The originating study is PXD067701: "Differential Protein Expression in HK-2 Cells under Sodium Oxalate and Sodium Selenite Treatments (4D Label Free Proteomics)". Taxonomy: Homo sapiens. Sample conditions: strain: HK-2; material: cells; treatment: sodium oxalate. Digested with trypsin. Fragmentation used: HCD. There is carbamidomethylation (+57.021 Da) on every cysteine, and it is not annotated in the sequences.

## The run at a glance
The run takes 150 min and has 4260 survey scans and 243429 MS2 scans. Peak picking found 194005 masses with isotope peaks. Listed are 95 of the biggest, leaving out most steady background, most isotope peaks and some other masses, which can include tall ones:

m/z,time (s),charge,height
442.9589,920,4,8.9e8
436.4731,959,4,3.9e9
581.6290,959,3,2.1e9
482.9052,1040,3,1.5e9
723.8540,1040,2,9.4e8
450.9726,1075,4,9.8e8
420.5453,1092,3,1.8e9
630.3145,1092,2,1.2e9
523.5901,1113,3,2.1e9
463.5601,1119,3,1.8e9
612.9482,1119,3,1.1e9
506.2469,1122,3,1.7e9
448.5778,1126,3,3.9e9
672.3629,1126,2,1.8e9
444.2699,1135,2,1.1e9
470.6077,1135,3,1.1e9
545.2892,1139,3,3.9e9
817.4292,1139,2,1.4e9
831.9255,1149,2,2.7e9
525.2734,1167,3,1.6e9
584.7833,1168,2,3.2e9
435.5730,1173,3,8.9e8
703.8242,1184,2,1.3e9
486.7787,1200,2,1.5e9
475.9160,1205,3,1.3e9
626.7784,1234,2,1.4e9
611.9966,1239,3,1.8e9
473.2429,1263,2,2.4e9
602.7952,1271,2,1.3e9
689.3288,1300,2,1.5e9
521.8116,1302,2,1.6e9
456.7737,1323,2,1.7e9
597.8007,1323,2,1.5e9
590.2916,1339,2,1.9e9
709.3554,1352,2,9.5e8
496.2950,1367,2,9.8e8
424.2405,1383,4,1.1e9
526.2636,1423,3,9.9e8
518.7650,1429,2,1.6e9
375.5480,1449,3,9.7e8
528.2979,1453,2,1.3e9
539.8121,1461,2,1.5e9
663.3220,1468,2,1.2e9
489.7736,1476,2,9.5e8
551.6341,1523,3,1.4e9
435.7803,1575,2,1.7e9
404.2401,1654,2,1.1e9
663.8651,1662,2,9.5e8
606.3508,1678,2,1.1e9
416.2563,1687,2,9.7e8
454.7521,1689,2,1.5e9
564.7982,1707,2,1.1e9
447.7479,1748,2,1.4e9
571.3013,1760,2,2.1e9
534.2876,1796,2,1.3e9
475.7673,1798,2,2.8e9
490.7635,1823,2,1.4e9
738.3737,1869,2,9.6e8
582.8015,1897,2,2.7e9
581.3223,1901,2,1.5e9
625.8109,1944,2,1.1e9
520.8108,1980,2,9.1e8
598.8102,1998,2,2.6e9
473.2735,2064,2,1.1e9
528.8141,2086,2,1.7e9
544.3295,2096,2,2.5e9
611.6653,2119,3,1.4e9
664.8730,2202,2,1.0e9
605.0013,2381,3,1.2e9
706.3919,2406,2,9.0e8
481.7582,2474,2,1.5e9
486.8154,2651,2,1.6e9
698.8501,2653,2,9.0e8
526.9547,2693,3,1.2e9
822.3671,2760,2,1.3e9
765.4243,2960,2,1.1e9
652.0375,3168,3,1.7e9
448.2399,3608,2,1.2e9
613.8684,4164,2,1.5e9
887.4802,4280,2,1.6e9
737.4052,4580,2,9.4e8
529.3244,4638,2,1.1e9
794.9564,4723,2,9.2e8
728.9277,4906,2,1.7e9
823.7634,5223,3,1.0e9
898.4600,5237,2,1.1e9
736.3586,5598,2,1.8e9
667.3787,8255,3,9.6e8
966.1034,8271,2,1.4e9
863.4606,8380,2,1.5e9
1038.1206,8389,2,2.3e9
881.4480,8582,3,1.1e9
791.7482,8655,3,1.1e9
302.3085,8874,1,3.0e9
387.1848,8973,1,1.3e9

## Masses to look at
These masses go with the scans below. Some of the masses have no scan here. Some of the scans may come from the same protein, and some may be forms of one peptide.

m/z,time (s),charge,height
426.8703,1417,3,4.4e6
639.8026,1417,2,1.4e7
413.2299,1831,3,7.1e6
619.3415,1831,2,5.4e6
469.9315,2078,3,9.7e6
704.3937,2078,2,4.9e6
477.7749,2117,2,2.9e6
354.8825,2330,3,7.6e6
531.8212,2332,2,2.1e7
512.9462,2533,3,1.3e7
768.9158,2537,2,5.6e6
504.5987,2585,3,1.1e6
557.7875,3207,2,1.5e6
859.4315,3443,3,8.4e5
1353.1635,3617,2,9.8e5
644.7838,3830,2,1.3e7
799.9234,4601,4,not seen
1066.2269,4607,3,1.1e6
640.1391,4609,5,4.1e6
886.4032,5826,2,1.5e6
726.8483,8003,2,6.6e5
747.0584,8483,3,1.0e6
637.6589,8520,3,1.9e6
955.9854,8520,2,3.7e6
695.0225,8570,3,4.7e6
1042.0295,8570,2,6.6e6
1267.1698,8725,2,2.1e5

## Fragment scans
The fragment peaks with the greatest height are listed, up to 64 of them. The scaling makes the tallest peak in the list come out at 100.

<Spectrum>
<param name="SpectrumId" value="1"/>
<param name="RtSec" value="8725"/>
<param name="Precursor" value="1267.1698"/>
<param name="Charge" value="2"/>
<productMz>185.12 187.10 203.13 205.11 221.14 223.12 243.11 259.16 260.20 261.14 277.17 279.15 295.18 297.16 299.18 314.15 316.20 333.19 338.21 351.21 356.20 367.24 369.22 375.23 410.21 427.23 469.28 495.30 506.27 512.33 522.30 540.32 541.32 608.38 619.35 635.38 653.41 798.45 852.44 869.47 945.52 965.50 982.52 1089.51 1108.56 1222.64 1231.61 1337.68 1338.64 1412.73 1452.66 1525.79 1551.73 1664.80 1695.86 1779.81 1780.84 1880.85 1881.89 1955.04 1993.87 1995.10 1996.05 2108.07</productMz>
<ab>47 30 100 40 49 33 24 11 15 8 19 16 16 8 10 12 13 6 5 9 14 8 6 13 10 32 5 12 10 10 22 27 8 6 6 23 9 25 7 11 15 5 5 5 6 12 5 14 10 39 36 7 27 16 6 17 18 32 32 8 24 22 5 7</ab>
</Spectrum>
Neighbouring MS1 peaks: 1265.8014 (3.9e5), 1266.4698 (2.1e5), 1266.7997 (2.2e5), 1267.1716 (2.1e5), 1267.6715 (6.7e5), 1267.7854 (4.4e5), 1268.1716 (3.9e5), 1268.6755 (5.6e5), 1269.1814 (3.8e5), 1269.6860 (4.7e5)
Fragment matches: [(260.20, "y2 +LK"), (375.23, "y3 +D"), (522.30, "y4 +F"), (635.38, "y5 +L"), (798.45, "y6 +Y"), (945.52, "y7 +F"), (1108.56, "y8 +Y"), (1222.64, "y9 +N"), (1337.68, "y10 +D"), (1452.66, "y11 +D"), (1551.73, "y12 +V"), (299.18, "b3 +LAN"), (427.23, "b4 +Q"), (540.32, "b5 +L"), (653.41, "b6 +L"), (869.47, "b8 +TD"), (410.21, "b4-17"), (852.44, "b8-17"), (1881.89, "b16-17"), (314.15, "ANQ internal"), (356.20, "NQL internal"), (469.28, "NQLL internal")]
Best hit: LANQLLTDLVDDNYFYLFDLK (confident)

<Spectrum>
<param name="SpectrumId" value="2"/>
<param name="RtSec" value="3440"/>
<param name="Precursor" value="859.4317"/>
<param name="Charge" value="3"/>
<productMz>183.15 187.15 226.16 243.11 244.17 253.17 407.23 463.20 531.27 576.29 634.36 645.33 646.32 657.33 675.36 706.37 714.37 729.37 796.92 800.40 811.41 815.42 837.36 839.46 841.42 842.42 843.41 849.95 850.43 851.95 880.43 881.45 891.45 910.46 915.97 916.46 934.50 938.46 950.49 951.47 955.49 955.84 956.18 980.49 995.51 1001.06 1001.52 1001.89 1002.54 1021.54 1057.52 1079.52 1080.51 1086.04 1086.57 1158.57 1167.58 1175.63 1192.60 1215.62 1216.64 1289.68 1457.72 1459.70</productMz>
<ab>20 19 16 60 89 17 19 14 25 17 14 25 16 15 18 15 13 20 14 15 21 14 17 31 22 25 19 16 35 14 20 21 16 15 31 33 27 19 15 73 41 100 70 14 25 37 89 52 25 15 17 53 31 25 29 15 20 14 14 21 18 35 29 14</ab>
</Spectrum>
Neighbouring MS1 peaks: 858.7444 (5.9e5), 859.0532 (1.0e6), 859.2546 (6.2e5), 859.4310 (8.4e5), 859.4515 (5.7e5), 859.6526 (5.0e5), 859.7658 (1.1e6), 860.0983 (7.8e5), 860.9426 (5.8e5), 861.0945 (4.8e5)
Fragment matches: [(244.17, "y2 +PK"), (407.23, "y3 +Y"), (706.37, "y6 +VEA"), (950.49, "y8 +MI"), (1021.54, "y9 +A"), (1215.62, "y11 +GH"), (1457.72, "y14 +GGQ"), (729.37, "y14^2+"), (800.40, "y16^2+ +AA"), (880.43, "y17^2+ +C"), (1057.52, "y21^2+"), (1086.04, "y22^2+ +G"), (1167.58, "y23^2+ +Y"), (243.11, "b3 +GGQ"), (463.20, "b5 +YG"), (576.29, "b6 +L"), (1158.57, "y23-18^2+"), (657.33, "b7-18")]
Best hit: GGQYGLVAACAAGGQGHAMIVEAYPK (confident)

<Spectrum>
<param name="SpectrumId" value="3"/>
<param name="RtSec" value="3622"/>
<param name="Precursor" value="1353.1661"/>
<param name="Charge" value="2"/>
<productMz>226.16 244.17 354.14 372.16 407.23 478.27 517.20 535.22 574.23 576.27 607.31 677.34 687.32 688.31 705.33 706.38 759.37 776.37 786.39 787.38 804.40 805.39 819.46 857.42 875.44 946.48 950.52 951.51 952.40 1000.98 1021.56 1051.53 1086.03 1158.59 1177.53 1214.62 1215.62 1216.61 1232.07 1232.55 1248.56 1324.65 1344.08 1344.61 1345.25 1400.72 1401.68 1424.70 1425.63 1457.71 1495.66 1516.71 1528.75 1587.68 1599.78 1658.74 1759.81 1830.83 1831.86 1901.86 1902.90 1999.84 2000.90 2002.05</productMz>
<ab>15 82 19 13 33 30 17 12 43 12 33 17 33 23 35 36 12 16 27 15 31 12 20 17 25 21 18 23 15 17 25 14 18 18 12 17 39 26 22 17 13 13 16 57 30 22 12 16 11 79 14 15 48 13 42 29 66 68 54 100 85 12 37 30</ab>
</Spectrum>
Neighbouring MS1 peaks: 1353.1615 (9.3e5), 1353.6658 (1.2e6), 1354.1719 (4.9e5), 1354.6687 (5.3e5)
Against scan 2, the neutral mass is about 129.04 Da heavier. The peaks in common include that scan's y2, y3, y6, y9, y11, y14 and y22^2+. Moved by the same mass: scan 2's b3 to 372.16 (b4 here), b6 to 705.33 (b7 here).
Fragment matches: [(244.17, "y2 +PK"), (407.23, "y3 +Y"), (478.27, "y4 +A"), (607.31, "y5 +E"), (706.38, "y6 +V"), (819.46, "y7 +I"), (950.52, "y8 +M"), (1021.56, "y9 +A"), (1158.59, "y10 +H"), (1215.62, "y11 +G"), (1400.72, "y13 +GQ"), (1457.71, "y14 +G"), (1528.75, "y15 +A"), (1599.78, "y16 +A"), (1759.81, "y17 +C"), (1830.83, "y18 +A"), (1000.98, "y20^2+ +VA"), (1086.03, "y22^2+ +GL"), (372.16, "b4"), (535.22, "b5 +Y"), (705.33, "b7 +GL"), (804.40, "b8 +V"), (875.44, "b9 +A"), (946.48, "b10 +A"), (1177.53, "b12 +CA"), (1248.56, "b13 +A"), (354.14, "b4-18"), (517.20, "b5-18"), (574.23, "b6-18"), (687.32, "b7-18"), (786.39, "b8-18"), (787.38, "b8-17"), (857.42, "b9-18"), (1344.61, "p-17^2+")]
Best hit: EGGQYGLVAACAAGGQGHAMIVEAYPK (confident)

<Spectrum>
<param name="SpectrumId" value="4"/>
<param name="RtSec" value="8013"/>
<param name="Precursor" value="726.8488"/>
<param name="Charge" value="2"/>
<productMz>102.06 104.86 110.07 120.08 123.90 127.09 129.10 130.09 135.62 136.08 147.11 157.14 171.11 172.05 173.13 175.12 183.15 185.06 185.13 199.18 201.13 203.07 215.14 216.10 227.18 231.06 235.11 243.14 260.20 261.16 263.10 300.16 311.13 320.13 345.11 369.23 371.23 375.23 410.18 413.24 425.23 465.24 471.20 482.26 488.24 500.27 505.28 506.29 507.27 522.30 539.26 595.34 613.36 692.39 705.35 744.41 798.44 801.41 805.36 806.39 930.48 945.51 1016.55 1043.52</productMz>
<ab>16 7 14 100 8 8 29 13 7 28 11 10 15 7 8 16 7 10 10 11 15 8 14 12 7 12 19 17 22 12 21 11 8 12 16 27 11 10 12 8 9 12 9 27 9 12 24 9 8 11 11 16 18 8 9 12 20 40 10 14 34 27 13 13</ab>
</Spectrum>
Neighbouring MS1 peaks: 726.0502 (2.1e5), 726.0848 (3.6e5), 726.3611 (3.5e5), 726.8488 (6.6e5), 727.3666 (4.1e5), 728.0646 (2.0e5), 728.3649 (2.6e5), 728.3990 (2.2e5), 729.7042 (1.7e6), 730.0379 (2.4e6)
Compared with scan 1, this peptide measures about 1080.64 Da lighter. Shared peaks include scan 1's y2, y3, y4, y6 and y7.
Fragment matches: [(147.11, "y1 +K"), (260.20, "y2 +L"), (375.23, "y3 +D"), (522.30, "y4 +F"), (798.44, "y6 +YL"), (945.51, "y7 +F"), (231.06, "b2 +DD"), (345.11, "b3 +N"), (129.10, "y1-18"), (130.09, "y1-17"), (505.28, "y4-17"), (203.07, "a2"), (120.08, "Imm-F"), (136.08, "Imm-Y")]
Best hit: DDNYFYLFDLK (confident)

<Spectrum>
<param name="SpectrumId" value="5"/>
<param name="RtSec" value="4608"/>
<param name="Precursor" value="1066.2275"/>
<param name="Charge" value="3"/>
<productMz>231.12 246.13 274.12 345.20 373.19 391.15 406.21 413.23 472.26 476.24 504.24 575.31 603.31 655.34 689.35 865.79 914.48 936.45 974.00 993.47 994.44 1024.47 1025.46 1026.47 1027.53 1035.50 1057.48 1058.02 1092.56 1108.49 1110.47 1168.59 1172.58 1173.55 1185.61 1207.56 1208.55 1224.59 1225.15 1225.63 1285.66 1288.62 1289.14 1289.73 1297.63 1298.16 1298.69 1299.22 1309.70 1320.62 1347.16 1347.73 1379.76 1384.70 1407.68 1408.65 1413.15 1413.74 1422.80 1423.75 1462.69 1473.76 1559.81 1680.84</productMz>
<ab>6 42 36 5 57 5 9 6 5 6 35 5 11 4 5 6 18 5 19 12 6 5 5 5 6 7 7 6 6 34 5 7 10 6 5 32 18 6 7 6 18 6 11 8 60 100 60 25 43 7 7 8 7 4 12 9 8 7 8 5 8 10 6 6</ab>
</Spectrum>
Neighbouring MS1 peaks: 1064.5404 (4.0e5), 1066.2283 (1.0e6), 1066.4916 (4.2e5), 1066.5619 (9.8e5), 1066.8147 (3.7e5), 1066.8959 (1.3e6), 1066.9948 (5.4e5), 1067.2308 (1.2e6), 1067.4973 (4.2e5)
Fragment matches: [(689.35, "y5"), (914.48, "y7 +PQ"), (1309.70, "y11"), (655.34, "y11^2+"), (1422.80, "y12 +L"), (1559.81, "y13 +H"), (274.12, "b2 +CI"), (373.19, "b3 +V"), (504.24, "b4 +M"), (603.31, "b5 +V"), (1172.58, "b10"), (1289.14, "y22-17^2+"), (246.13, "a2"), (345.20, "a3"), (476.24, "a4"), (575.31, "a5")]
Best hit: CIVMVPQWGTHQTVHLPGQLPQHEYLK (probable)

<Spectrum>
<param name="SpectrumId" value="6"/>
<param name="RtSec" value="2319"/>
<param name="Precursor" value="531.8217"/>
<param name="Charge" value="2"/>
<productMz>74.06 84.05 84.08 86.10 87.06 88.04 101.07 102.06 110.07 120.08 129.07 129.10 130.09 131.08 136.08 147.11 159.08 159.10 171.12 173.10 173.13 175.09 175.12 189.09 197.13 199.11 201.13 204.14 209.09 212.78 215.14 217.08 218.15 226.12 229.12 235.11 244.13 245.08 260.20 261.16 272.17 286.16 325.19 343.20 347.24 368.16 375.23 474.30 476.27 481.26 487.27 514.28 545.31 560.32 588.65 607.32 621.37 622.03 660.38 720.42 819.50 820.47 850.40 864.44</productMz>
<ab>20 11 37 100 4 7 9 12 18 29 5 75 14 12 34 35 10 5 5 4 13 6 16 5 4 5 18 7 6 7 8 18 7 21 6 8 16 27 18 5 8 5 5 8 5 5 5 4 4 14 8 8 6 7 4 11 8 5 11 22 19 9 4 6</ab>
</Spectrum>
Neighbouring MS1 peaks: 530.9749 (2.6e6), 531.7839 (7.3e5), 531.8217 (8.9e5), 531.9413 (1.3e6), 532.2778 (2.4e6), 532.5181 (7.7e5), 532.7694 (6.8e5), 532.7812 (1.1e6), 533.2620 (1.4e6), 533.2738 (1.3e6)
Fragment matches: [(147.11, "y1 +K"), (260.20, "y2 +L"), (347.24, "y3 +S"), (720.42, "y6 +LYP"), (819.50, "y7 +V"), (244.13, "b2 +KD"), (343.20, "b3 +V"), (129.10, "y1-18"), (130.09, "y1-17"), (226.12, "b2-18"), (325.19, "b3-18"), (84.08, "Imm-K-17"), (86.10, "Imm-L/I"), (88.04, "Imm-D"), (136.08, "Imm-Y")]
Best hit: KDVLYPSLK (probable)

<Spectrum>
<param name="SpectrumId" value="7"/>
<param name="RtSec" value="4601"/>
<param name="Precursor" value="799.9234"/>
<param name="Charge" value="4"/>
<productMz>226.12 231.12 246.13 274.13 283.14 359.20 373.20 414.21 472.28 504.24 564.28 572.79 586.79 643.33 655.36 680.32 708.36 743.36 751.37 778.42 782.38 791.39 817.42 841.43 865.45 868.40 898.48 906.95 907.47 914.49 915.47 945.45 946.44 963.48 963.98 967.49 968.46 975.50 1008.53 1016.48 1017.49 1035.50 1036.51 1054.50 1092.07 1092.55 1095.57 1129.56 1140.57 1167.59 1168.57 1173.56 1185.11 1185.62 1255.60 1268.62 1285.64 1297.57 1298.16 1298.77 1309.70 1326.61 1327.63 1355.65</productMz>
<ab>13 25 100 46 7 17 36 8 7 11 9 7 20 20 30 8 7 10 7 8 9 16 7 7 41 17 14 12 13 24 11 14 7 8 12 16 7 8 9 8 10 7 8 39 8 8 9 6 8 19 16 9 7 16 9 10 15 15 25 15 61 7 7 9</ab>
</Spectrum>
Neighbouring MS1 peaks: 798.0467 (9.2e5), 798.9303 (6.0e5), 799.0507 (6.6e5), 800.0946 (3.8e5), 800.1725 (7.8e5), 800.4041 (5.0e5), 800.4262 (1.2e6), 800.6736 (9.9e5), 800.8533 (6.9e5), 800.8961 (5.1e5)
Same neutral mass as scan 5, at another charge and at about the same time. Recurring here: that scan's b2, b3, b4, y7 and y11.
Fragment matches: [(817.42, "y6"), (914.49, "y7 +P"), (1309.70, "y11"), (655.36, "y11^2+"), (1092.07, "y19^2+"), (1185.11, "y20^2+ +W"), (865.45, "y22^3+ +PQ"), (898.48, "y23^3+ +V"), (274.13, "b2 +CI"), (373.20, "b3 +V"), (504.24, "b4 +M"), (1054.50, "b9-17"), (246.13, "a2"), (283.14, "PGQ internal"), (1185.62, "y20^2+ isotope")]
Best hit: CIVMVPQWGTHQTVHLPGQLPQHEYLK (probable)

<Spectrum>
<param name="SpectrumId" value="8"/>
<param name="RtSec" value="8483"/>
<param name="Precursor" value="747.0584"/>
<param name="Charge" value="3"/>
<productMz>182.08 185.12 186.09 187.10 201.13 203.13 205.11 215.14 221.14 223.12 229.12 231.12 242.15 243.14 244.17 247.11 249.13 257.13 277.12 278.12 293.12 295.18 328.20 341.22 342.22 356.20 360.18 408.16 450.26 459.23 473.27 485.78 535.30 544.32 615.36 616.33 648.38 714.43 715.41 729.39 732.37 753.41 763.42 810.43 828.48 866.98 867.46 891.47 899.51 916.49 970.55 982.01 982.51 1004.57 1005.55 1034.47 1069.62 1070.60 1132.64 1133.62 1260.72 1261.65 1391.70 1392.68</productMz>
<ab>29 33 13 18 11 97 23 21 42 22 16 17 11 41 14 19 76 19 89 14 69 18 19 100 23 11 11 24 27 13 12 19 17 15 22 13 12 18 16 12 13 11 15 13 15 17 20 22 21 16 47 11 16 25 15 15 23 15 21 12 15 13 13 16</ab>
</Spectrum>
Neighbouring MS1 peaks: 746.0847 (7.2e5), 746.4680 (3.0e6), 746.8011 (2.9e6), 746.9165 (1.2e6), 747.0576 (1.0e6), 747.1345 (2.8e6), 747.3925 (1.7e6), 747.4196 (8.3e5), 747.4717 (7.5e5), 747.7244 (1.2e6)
Fragment matches: [(244.17, "y2 +PK"), (341.22, "y3 +P"), (535.30, "y5 +GH"), (648.38, "y6 +L"), (763.42, "y7 +D"), (891.47, "y8 +Q"), (1391.70, "y12"), (810.43, "y14^2+ +DL"), (916.49, "y16^2+ +VL"), (982.01, "y17^2+ +M"), (277.12, "b2 +FE"), (408.16, "b3 +M"), (249.13, "a2"), (982.51, "y17^2+ isotope")]
Best hit: FEMVLDLMQQLQDLGHPPK (confident)

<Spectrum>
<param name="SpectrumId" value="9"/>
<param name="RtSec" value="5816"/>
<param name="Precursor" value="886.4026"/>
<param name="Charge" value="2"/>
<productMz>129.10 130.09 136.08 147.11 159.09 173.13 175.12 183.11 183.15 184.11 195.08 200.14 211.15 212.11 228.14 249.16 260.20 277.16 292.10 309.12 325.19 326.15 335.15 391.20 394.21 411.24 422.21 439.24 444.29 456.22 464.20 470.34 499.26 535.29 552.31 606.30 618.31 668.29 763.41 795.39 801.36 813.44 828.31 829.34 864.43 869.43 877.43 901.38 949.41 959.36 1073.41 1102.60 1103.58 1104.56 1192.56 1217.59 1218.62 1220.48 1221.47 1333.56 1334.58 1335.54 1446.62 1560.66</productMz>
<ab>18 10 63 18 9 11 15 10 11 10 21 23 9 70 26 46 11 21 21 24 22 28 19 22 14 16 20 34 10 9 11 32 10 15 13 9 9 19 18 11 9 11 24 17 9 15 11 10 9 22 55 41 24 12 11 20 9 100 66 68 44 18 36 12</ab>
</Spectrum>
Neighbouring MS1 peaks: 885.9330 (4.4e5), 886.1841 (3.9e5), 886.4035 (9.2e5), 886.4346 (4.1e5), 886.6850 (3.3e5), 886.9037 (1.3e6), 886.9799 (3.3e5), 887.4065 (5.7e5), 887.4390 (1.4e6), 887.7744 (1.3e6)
Fragment matches: [(175.12, "y1 +R"), (335.15, "y2 +C"), (464.20, "y3 +E"), (668.29, "y5 +GF"), (828.31, "y6 +C"), (959.36, "y7 +M"), (1073.41, "y8 +N"), (1220.48, "y9 +F"), (1333.56, "y10 +L"), (1446.62, "y11 +L"), (1560.66, "y12 +N"), (212.11, "b2 +NP"), (326.15, "b3 +N"), (439.24, "b4 +L"), (552.31, "b5 +L"), (813.44, "b7 +FN"), (195.08, "b2-17"), (309.12, "b3-17"), (422.21, "b4-17"), (535.29, "b5-17"), (184.11, "a2"), (200.14, "NL-28 internal"), (228.14, "NL internal"), (325.19, "PNL internal")]
Best hit: NPNLLFNMCGFECR (confident)

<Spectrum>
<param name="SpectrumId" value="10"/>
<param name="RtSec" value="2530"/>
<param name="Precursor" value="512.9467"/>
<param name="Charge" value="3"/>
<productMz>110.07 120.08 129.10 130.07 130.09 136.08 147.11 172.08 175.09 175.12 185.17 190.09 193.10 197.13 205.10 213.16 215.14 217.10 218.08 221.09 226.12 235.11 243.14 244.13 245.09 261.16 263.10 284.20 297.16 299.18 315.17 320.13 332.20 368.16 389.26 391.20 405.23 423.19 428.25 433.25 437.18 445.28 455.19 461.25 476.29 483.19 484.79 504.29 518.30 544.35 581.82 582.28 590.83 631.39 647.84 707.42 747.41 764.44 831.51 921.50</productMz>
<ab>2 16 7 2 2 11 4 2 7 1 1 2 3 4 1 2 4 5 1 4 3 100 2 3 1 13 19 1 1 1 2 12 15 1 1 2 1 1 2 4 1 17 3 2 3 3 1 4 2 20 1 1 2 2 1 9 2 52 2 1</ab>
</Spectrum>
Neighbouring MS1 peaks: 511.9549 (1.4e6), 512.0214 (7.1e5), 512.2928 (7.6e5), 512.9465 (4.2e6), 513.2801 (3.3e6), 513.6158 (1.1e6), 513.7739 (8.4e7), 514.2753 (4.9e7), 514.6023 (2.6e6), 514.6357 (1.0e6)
Fragment matches: [(175.12, "y1 +R"), (518.30, "y4 +ETL"), (631.39, "y5 +I"), (831.51, "y7 +SI"), (484.79, "y8^2+ +H"), (590.83, "y10^2+ +PD"), (647.84, "y11^2+ +N"), (581.82, "y10-18^2+"), (215.14, "a2"), (110.07, "Imm-H")]
Best hit: EINPDHSIIETLR (probable)

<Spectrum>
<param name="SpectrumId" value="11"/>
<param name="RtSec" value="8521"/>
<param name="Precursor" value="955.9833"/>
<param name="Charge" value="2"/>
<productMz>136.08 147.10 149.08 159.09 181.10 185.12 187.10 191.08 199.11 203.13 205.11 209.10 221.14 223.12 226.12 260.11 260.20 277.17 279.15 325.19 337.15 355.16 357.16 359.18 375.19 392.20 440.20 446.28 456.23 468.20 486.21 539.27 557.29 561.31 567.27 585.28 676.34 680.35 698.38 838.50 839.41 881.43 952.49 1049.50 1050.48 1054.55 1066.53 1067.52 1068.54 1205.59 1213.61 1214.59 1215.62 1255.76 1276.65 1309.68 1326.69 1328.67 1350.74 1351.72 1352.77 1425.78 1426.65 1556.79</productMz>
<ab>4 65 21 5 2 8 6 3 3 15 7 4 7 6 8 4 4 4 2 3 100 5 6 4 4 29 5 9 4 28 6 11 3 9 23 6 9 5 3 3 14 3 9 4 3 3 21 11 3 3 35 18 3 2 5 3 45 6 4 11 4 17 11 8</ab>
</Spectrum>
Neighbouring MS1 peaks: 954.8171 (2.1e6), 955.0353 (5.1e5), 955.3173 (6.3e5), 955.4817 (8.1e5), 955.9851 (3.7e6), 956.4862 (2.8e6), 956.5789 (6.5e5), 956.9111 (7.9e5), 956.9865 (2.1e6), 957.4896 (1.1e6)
Fragment matches: [(260.20, "y2 +LK"), (446.28, "y3 +W"), (561.31, "y4 +D"), (676.34, "y5 +D"), (839.41, "y6 +Y"), (952.49, "y7 +L"), (1066.53, "y8 +N"), (1213.61, "y9 +F"), (1326.69, "y10 +L"), (1425.78, "y11 +V"), (1556.79, "y12 +M"), (355.16, "b3 +EPQ"), (486.21, "b4 +M"), (585.28, "b5 +V"), (1049.50, "y8-17"), (1309.68, "y10-17"), (209.10, "b2-18"), (337.15, "b3-18"), (468.20, "b4-18"), (567.27, "b5-18"), (680.35, "b6-18"), (1054.55, "b9-18"), (199.11, "a2"), (226.12, "PQ internal"), (260.11, "QM internal"), (357.16, "PQM internal"), (456.23, "PQMV internal"), (136.08, "Imm-Y"), (159.09, "Imm-W")]
Best hit: EPQMVLFNLYDDWLK (confident)

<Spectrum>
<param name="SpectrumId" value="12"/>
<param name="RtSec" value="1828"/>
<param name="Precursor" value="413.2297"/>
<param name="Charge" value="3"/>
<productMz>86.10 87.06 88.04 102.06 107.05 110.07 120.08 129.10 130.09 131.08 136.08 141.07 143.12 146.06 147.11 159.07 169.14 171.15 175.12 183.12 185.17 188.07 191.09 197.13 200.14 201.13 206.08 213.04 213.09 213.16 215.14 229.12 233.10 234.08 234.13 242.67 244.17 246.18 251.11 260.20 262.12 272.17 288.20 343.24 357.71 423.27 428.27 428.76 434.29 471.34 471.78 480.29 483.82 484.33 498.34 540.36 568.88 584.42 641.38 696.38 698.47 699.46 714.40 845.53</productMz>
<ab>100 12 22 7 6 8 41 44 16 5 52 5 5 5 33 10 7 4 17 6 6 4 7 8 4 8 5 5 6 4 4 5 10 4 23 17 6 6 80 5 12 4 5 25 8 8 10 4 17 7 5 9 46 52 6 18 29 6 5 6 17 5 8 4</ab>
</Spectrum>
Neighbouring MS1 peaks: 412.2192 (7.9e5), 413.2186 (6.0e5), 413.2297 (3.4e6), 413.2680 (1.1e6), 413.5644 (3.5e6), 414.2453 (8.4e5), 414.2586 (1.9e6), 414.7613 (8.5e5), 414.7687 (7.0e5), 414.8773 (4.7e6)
Fragment matches: [(147.11, "y1 +K"), (246.18, "y2 +V"), (343.24, "y3 +P"), (471.34, "y4 +K"), (584.42, "y5 +L"), (698.47, "y6 +N"), (845.53, "y7 +F"), (423.27, "y7^2+"), (480.29, "y8^2+ +N"), (129.10, "y1-18"), (130.09, "y1-17"), (471.78, "y8-17^2+"), (88.04, "a1"), (251.11, "a2"), (169.14, "PV-28 internal"), (197.13, "PV internal"), (234.13, "NF-28 internal"), (262.12, "NF internal"), (86.10, "Imm-L/I"), (87.06, "Imm-N"), (120.08, "Imm-F"), (136.08, "Imm-Y")]
Best hit: DYNFNLKPVK (confident)

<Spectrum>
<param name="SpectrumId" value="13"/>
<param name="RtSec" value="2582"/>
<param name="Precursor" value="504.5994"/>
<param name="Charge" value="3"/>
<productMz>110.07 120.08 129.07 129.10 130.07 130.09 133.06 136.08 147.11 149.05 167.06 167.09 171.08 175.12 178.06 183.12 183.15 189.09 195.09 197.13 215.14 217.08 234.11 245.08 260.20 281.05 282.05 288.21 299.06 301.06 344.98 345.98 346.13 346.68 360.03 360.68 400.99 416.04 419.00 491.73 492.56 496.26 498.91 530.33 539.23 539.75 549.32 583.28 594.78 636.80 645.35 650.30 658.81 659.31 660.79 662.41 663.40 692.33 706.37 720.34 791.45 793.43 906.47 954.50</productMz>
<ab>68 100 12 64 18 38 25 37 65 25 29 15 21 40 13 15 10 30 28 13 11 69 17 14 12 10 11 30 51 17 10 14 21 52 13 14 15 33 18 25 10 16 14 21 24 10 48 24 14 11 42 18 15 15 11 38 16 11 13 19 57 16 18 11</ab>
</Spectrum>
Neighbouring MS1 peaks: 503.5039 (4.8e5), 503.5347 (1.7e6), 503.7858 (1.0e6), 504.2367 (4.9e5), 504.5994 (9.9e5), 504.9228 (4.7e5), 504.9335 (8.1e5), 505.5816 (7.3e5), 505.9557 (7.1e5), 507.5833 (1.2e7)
Fragment matches: [(175.12, "y1 +R"), (288.21, "y2 +L"), (530.33, "y4 +LE"), (645.35, "y5 +D"), (496.26, "b4"), (583.28, "b5 +S"), (720.34, "b6 +H"), (360.68, "b6^2+"), (491.73, "b8^2+ +FD"), (539.75, "b9-17^2+"), (498.91, "p-17^3+"), (110.07, "Imm-H"), (120.08, "Imm-F")]
Best hit: (-17.03)-QRVESHFDLELR (confident)

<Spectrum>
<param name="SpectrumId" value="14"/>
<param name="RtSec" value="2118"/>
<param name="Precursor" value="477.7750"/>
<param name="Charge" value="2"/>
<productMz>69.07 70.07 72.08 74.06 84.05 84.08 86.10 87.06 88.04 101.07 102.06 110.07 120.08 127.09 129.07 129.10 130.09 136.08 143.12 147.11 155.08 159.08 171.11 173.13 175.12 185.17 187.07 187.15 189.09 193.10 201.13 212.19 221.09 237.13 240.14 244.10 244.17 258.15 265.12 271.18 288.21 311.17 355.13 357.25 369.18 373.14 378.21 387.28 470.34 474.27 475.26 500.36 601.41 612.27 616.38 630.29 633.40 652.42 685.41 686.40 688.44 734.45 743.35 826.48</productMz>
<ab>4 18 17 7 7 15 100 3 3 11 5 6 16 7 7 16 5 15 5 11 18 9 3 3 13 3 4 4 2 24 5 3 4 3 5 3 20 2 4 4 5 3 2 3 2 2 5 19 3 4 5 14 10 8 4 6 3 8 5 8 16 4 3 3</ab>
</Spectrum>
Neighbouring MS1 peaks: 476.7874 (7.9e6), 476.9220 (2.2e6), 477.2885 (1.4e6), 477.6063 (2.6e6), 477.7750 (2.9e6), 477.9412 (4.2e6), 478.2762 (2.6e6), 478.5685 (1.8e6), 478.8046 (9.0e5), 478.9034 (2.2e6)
Fragment matches: [(147.11, "y1 +K"), (244.17, "y2 +P"), (357.25, "y3 +L"), (470.34, "y4 +I"), (633.40, "y5 +Y"), (734.45, "y6 +T"), (221.09, "b2 +GY"), (129.10, "y1-18"), (130.09, "y1-17"), (616.38, "y5-17"), (193.10, "a2"), (378.21, "TYI internal"), (70.07, "Imm-P"), (74.06, "Imm-T"), (84.08, "Imm-K-17"), (86.10, "Imm-L/I"), (136.08, "Imm-Y")]
Best hit: GYTYILPK (probable)

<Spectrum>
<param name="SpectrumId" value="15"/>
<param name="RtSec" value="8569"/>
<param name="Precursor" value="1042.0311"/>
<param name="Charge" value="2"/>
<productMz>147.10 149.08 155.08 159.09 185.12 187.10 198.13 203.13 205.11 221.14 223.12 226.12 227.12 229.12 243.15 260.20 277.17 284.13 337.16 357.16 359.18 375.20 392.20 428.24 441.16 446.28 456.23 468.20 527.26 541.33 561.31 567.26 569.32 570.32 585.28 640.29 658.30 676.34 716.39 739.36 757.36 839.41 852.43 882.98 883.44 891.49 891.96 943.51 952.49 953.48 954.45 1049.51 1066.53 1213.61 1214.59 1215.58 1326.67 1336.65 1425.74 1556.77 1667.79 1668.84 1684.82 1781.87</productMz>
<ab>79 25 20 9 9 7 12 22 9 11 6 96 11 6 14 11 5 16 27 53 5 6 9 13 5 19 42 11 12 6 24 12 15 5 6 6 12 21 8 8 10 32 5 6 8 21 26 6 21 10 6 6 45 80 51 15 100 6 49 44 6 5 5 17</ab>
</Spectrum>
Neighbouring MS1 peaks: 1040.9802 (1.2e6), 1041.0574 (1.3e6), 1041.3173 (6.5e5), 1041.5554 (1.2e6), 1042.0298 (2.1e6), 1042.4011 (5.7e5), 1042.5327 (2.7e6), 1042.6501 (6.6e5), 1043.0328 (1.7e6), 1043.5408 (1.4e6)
Relative to scan 11, the neutral mass is about 172.10 Da heavier. The peaks in common include that scan's y4, y5, y6, y7, y8, y9, y10 and y12. Moved by the same mass: scan 11's b3 to 527.26 (b5 here), b4 to 658.30 (b6 here).
Fragment matches: [(260.20, "y2 +LK"), (446.28, "y3 +W"), (561.31, "y4 +D"), (676.34, "y5 +D"), (839.41, "y6 +Y"), (952.49, "y7 +L"), (1066.53, "y8 +N"), (1213.61, "y9 +F"), (1326.67, "y10 +L"), (1425.74, "y11 +V"), (1556.77, "y12 +M"), (1684.82, "y13 +Q"), (1781.87, "y14 +P"), (527.26, "b5"), (658.30, "b6 +M"), (757.36, "b7 +V"), (1049.51, "y8-17"), (1667.79, "y13-17"), (155.08, "b2-18"), (284.13, "b3-18"), (640.29, "b6-18"), (739.36, "b7-18"), (852.43, "b8-18"), (198.13, "PQ-28 internal"), (226.12, "PQ internal"), (357.16, "PQM internal"), (456.23, "PQMV internal"), (569.32, "PQMVL internal"), (716.39, "PQMVLF internal"), (159.09, "Imm-W")]
Best hit: ATEPQMVLFNLYDDWLK (confident)

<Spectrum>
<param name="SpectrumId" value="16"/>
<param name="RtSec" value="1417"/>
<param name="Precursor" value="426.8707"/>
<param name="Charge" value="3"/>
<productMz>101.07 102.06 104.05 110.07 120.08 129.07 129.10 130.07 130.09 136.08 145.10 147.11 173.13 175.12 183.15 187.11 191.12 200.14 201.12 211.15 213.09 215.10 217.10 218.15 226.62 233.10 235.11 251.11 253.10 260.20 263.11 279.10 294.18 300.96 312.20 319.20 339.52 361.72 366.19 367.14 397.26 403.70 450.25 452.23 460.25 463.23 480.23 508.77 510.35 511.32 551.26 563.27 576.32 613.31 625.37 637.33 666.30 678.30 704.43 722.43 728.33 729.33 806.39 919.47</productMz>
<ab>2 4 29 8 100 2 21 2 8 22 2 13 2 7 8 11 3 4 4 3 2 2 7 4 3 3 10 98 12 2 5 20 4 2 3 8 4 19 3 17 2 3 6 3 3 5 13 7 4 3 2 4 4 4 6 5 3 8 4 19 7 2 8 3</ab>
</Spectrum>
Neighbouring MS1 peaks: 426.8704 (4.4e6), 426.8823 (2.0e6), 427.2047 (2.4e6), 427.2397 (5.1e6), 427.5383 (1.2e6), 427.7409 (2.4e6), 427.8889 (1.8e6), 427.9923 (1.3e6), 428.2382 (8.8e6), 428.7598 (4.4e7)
Fragment matches: [(147.11, "y1 +K"), (218.15, "y2 +A"), (319.20, "y3 +T"), (450.25, "y4 +M"), (613.31, "y5 +Y"), (728.33, "y6 +D"), (253.10, "b2 +DH"), (367.14, "b3 +N"), (480.23, "b4 +I"), (551.26, "b5 +A"), (666.30, "b6 +D"), (129.10, "y1-18"), (130.09, "y1-17"), (200.14, "y2-18"), (201.12, "y2-17"), (452.23, "a4"), (104.05, "Imm-M"), (110.07, "Imm-H"), (136.08, "Imm-Y")]
Best hit: DHNIADYMTAK (confident)

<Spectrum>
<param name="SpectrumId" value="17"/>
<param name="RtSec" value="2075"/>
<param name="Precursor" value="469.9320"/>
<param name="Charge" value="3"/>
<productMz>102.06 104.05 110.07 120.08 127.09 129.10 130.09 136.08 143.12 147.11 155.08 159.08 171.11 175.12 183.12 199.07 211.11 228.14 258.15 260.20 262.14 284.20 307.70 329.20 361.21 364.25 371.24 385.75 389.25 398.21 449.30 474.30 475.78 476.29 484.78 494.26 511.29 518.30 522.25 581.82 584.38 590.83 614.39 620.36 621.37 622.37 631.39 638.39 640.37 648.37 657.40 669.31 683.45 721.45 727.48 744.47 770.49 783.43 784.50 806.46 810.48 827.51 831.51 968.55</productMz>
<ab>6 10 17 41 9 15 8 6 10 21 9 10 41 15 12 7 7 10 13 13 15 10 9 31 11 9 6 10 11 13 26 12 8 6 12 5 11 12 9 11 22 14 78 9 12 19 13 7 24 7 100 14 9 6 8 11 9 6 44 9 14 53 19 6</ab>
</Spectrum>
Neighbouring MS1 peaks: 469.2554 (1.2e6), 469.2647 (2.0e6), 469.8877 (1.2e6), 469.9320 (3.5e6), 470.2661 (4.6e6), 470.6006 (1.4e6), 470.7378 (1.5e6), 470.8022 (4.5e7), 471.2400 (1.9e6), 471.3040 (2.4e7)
Against scan 10, the neutral mass is about 129.04 Da lighter. The peaks in common include that scan's y1, y4, y5, y7, y8^2+ and y10^2+.
Fragment matches: [(175.12, "y1 +R"), (389.25, "y3 +TL"), (518.30, "y4 +E"), (631.39, "y5 +I"), (744.47, "y6 +I"), (831.51, "y7 +S"), (968.55, "y8 +H"), (484.78, "y8^2+"), (590.83, "y10^2+ +PD"), (228.14, "b2 +IN"), (475.78, "y8-18^2+"), (581.82, "y10-18^2+"), (211.11, "b2-17"), (102.06, "Imm-E"), (110.07, "Imm-H")]
Best hit: INPDHSIIETLR (confident)

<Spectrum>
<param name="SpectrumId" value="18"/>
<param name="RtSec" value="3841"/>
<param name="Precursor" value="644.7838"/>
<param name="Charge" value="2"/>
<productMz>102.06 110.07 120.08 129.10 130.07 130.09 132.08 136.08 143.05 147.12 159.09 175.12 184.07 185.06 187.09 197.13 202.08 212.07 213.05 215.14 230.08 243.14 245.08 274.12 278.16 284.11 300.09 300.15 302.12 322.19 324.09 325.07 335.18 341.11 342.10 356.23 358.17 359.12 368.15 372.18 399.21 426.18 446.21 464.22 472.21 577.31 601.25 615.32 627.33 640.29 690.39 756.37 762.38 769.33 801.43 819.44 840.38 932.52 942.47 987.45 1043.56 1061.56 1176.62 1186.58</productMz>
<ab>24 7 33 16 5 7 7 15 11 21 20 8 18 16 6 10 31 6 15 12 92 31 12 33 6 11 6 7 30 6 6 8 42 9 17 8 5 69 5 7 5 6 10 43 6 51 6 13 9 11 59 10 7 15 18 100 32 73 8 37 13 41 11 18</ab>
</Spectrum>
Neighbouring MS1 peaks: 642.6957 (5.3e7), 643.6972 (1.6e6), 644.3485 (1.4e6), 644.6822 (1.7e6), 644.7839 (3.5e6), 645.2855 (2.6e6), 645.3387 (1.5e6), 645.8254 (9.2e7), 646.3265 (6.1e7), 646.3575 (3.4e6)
Fragment matches: [(175.12, "y1 +R"), (640.29, "y5"), (769.33, "y6 +E"), (840.38, "y7 +A"), (987.45, "y8 +F"), (302.12, "b2 +DW"), (284.11, "b2-18"), (274.12, "a2"), (102.06, "Imm-E"), (120.08, "Imm-F"), (136.08, "Imm-Y"), (159.09, "Imm-W")]
Best hit: DWFAENYMGR (probable)

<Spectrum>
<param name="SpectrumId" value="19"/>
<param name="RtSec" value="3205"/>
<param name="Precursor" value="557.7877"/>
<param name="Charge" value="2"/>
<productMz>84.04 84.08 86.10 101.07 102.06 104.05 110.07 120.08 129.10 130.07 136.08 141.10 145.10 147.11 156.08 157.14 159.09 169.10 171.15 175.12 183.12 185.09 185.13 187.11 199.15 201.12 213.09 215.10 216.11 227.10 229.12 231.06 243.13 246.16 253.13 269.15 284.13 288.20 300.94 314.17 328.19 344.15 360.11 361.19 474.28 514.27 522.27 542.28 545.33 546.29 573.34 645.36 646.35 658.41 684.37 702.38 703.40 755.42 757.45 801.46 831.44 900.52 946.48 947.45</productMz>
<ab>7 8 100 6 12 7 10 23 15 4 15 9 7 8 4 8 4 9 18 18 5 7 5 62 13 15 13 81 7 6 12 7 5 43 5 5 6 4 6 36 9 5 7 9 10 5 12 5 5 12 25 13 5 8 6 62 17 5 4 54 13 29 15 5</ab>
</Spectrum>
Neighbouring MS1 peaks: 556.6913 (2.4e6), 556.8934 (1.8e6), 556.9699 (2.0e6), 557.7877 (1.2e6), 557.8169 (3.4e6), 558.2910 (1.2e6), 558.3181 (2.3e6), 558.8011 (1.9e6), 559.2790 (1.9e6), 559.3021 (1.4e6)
Fragment matches: [(175.12, "y1 +R"), (288.20, "y2 +L"), (546.29, "y4 +EE"), (645.36, "y5 +V"), (831.44, "y6 +W"), (946.48, "y7 +D"), (522.27, "y8^2+ +P"), (169.10, "b2 +AP"), (284.13, "b3 +D"), (314.17, "y5-18^2+"), (141.10, "a2"), (84.04, "Imm-E-18"), (86.10, "Imm-L/I"), (102.06, "Imm-E"), (159.09, "Imm-W")]
Best hit: APDWVEELR (confident)

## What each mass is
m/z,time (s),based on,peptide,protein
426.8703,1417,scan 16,DHNIADYMTAK,PRPF8
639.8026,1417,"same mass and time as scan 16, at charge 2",DHNIADYMTAK,PRPF8
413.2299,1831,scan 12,DYNFNLKPVK,PRPF8
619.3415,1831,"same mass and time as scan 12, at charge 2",DYNFNLKPVK,PRPF8
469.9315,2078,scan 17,INPDHSIIETLR,HSP90AA1
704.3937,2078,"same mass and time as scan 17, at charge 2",INPDHSIIETLR,HSP90AA1
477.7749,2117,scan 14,GYTYILPK,PRPF8
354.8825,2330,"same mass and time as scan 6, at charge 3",KDVLYPSLK,PEX19
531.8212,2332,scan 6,KDVLYPSLK,PEX19
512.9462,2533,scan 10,EINPDHSIIETLR,HSP90AA1
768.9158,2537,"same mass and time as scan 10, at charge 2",EINPDHSIIETLR,HSP90AA1
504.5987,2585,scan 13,(-17.03)-QRVESHFDLELR,PRPF8
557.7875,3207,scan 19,APDWVEELR,ILVBL
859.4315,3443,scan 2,GGQYGLVAACAAGGQGHAMIVEAYPK,HADHB
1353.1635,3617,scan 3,EGGQYGLVAACAAGGQGHAMIVEAYPK,HADHB
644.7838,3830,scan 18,DWFAENYMGR,HADHB
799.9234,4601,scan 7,CIVMVPQWGTHQTVHLPGQLPQHEYLK,PRPF8
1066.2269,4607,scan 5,CIVMVPQWGTHQTVHLPGQLPQHEYLK,PRPF8
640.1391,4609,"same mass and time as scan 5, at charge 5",CIVMVPQWGTHQTVHLPGQLPQHEYLK,PRPF8
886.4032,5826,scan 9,NPNLLFNMCGFECR,PRPF8
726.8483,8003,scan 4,DDNYFYLFDLK,PRPF8
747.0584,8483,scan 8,FEMVLDLMQQLQDLGHPPK,PEX19
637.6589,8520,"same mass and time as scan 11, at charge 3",EPQMVLFNLYDDWLK,PRPF8
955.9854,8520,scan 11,EPQMVLFNLYDDWLK,PRPF8
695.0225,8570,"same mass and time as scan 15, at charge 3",ATEPQMVLFNLYDDWLK,PRPF8
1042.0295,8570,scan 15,ATEPQMVLFNLYDDWLK,PRPF8
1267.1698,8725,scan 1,LANQLLTDLVDDNYFYLFDLK,PRPF8

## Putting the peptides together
- Scans 1, 4, 5, 7, 9, 11, 12, 13, 14, 15 and 16: 10 peptides of Pre-mRNA-processing-splicing factor 8 (PRPF8, Q6P2Q9). These scans cover residues 241-261, 519-528, 675-686, 1002-1012, 1182-1195, 1909-1925, 2101-2108 and 2144-2170 of its 2335 residues.
- Scans 2, 3 and 18: 3 peptides of Trifunctional enzyme subunit beta, mitochondrial (HADHB, P55084). These scans cover residues 396-405 and 448-474 of its 474 residues.
- Scans 6 and 8: 2 peptides of Peroxisomal biogenesis factor 19 (PEX19, P40855). These scans cover residues 185-193 and 248-266 of its 299 residues.
- Scans 10 and 17: 2 peptides of Heat shock protein HSP 90-alpha (HSP90AA1, P07900). These scans cover residues 635-647 of its 732 residues.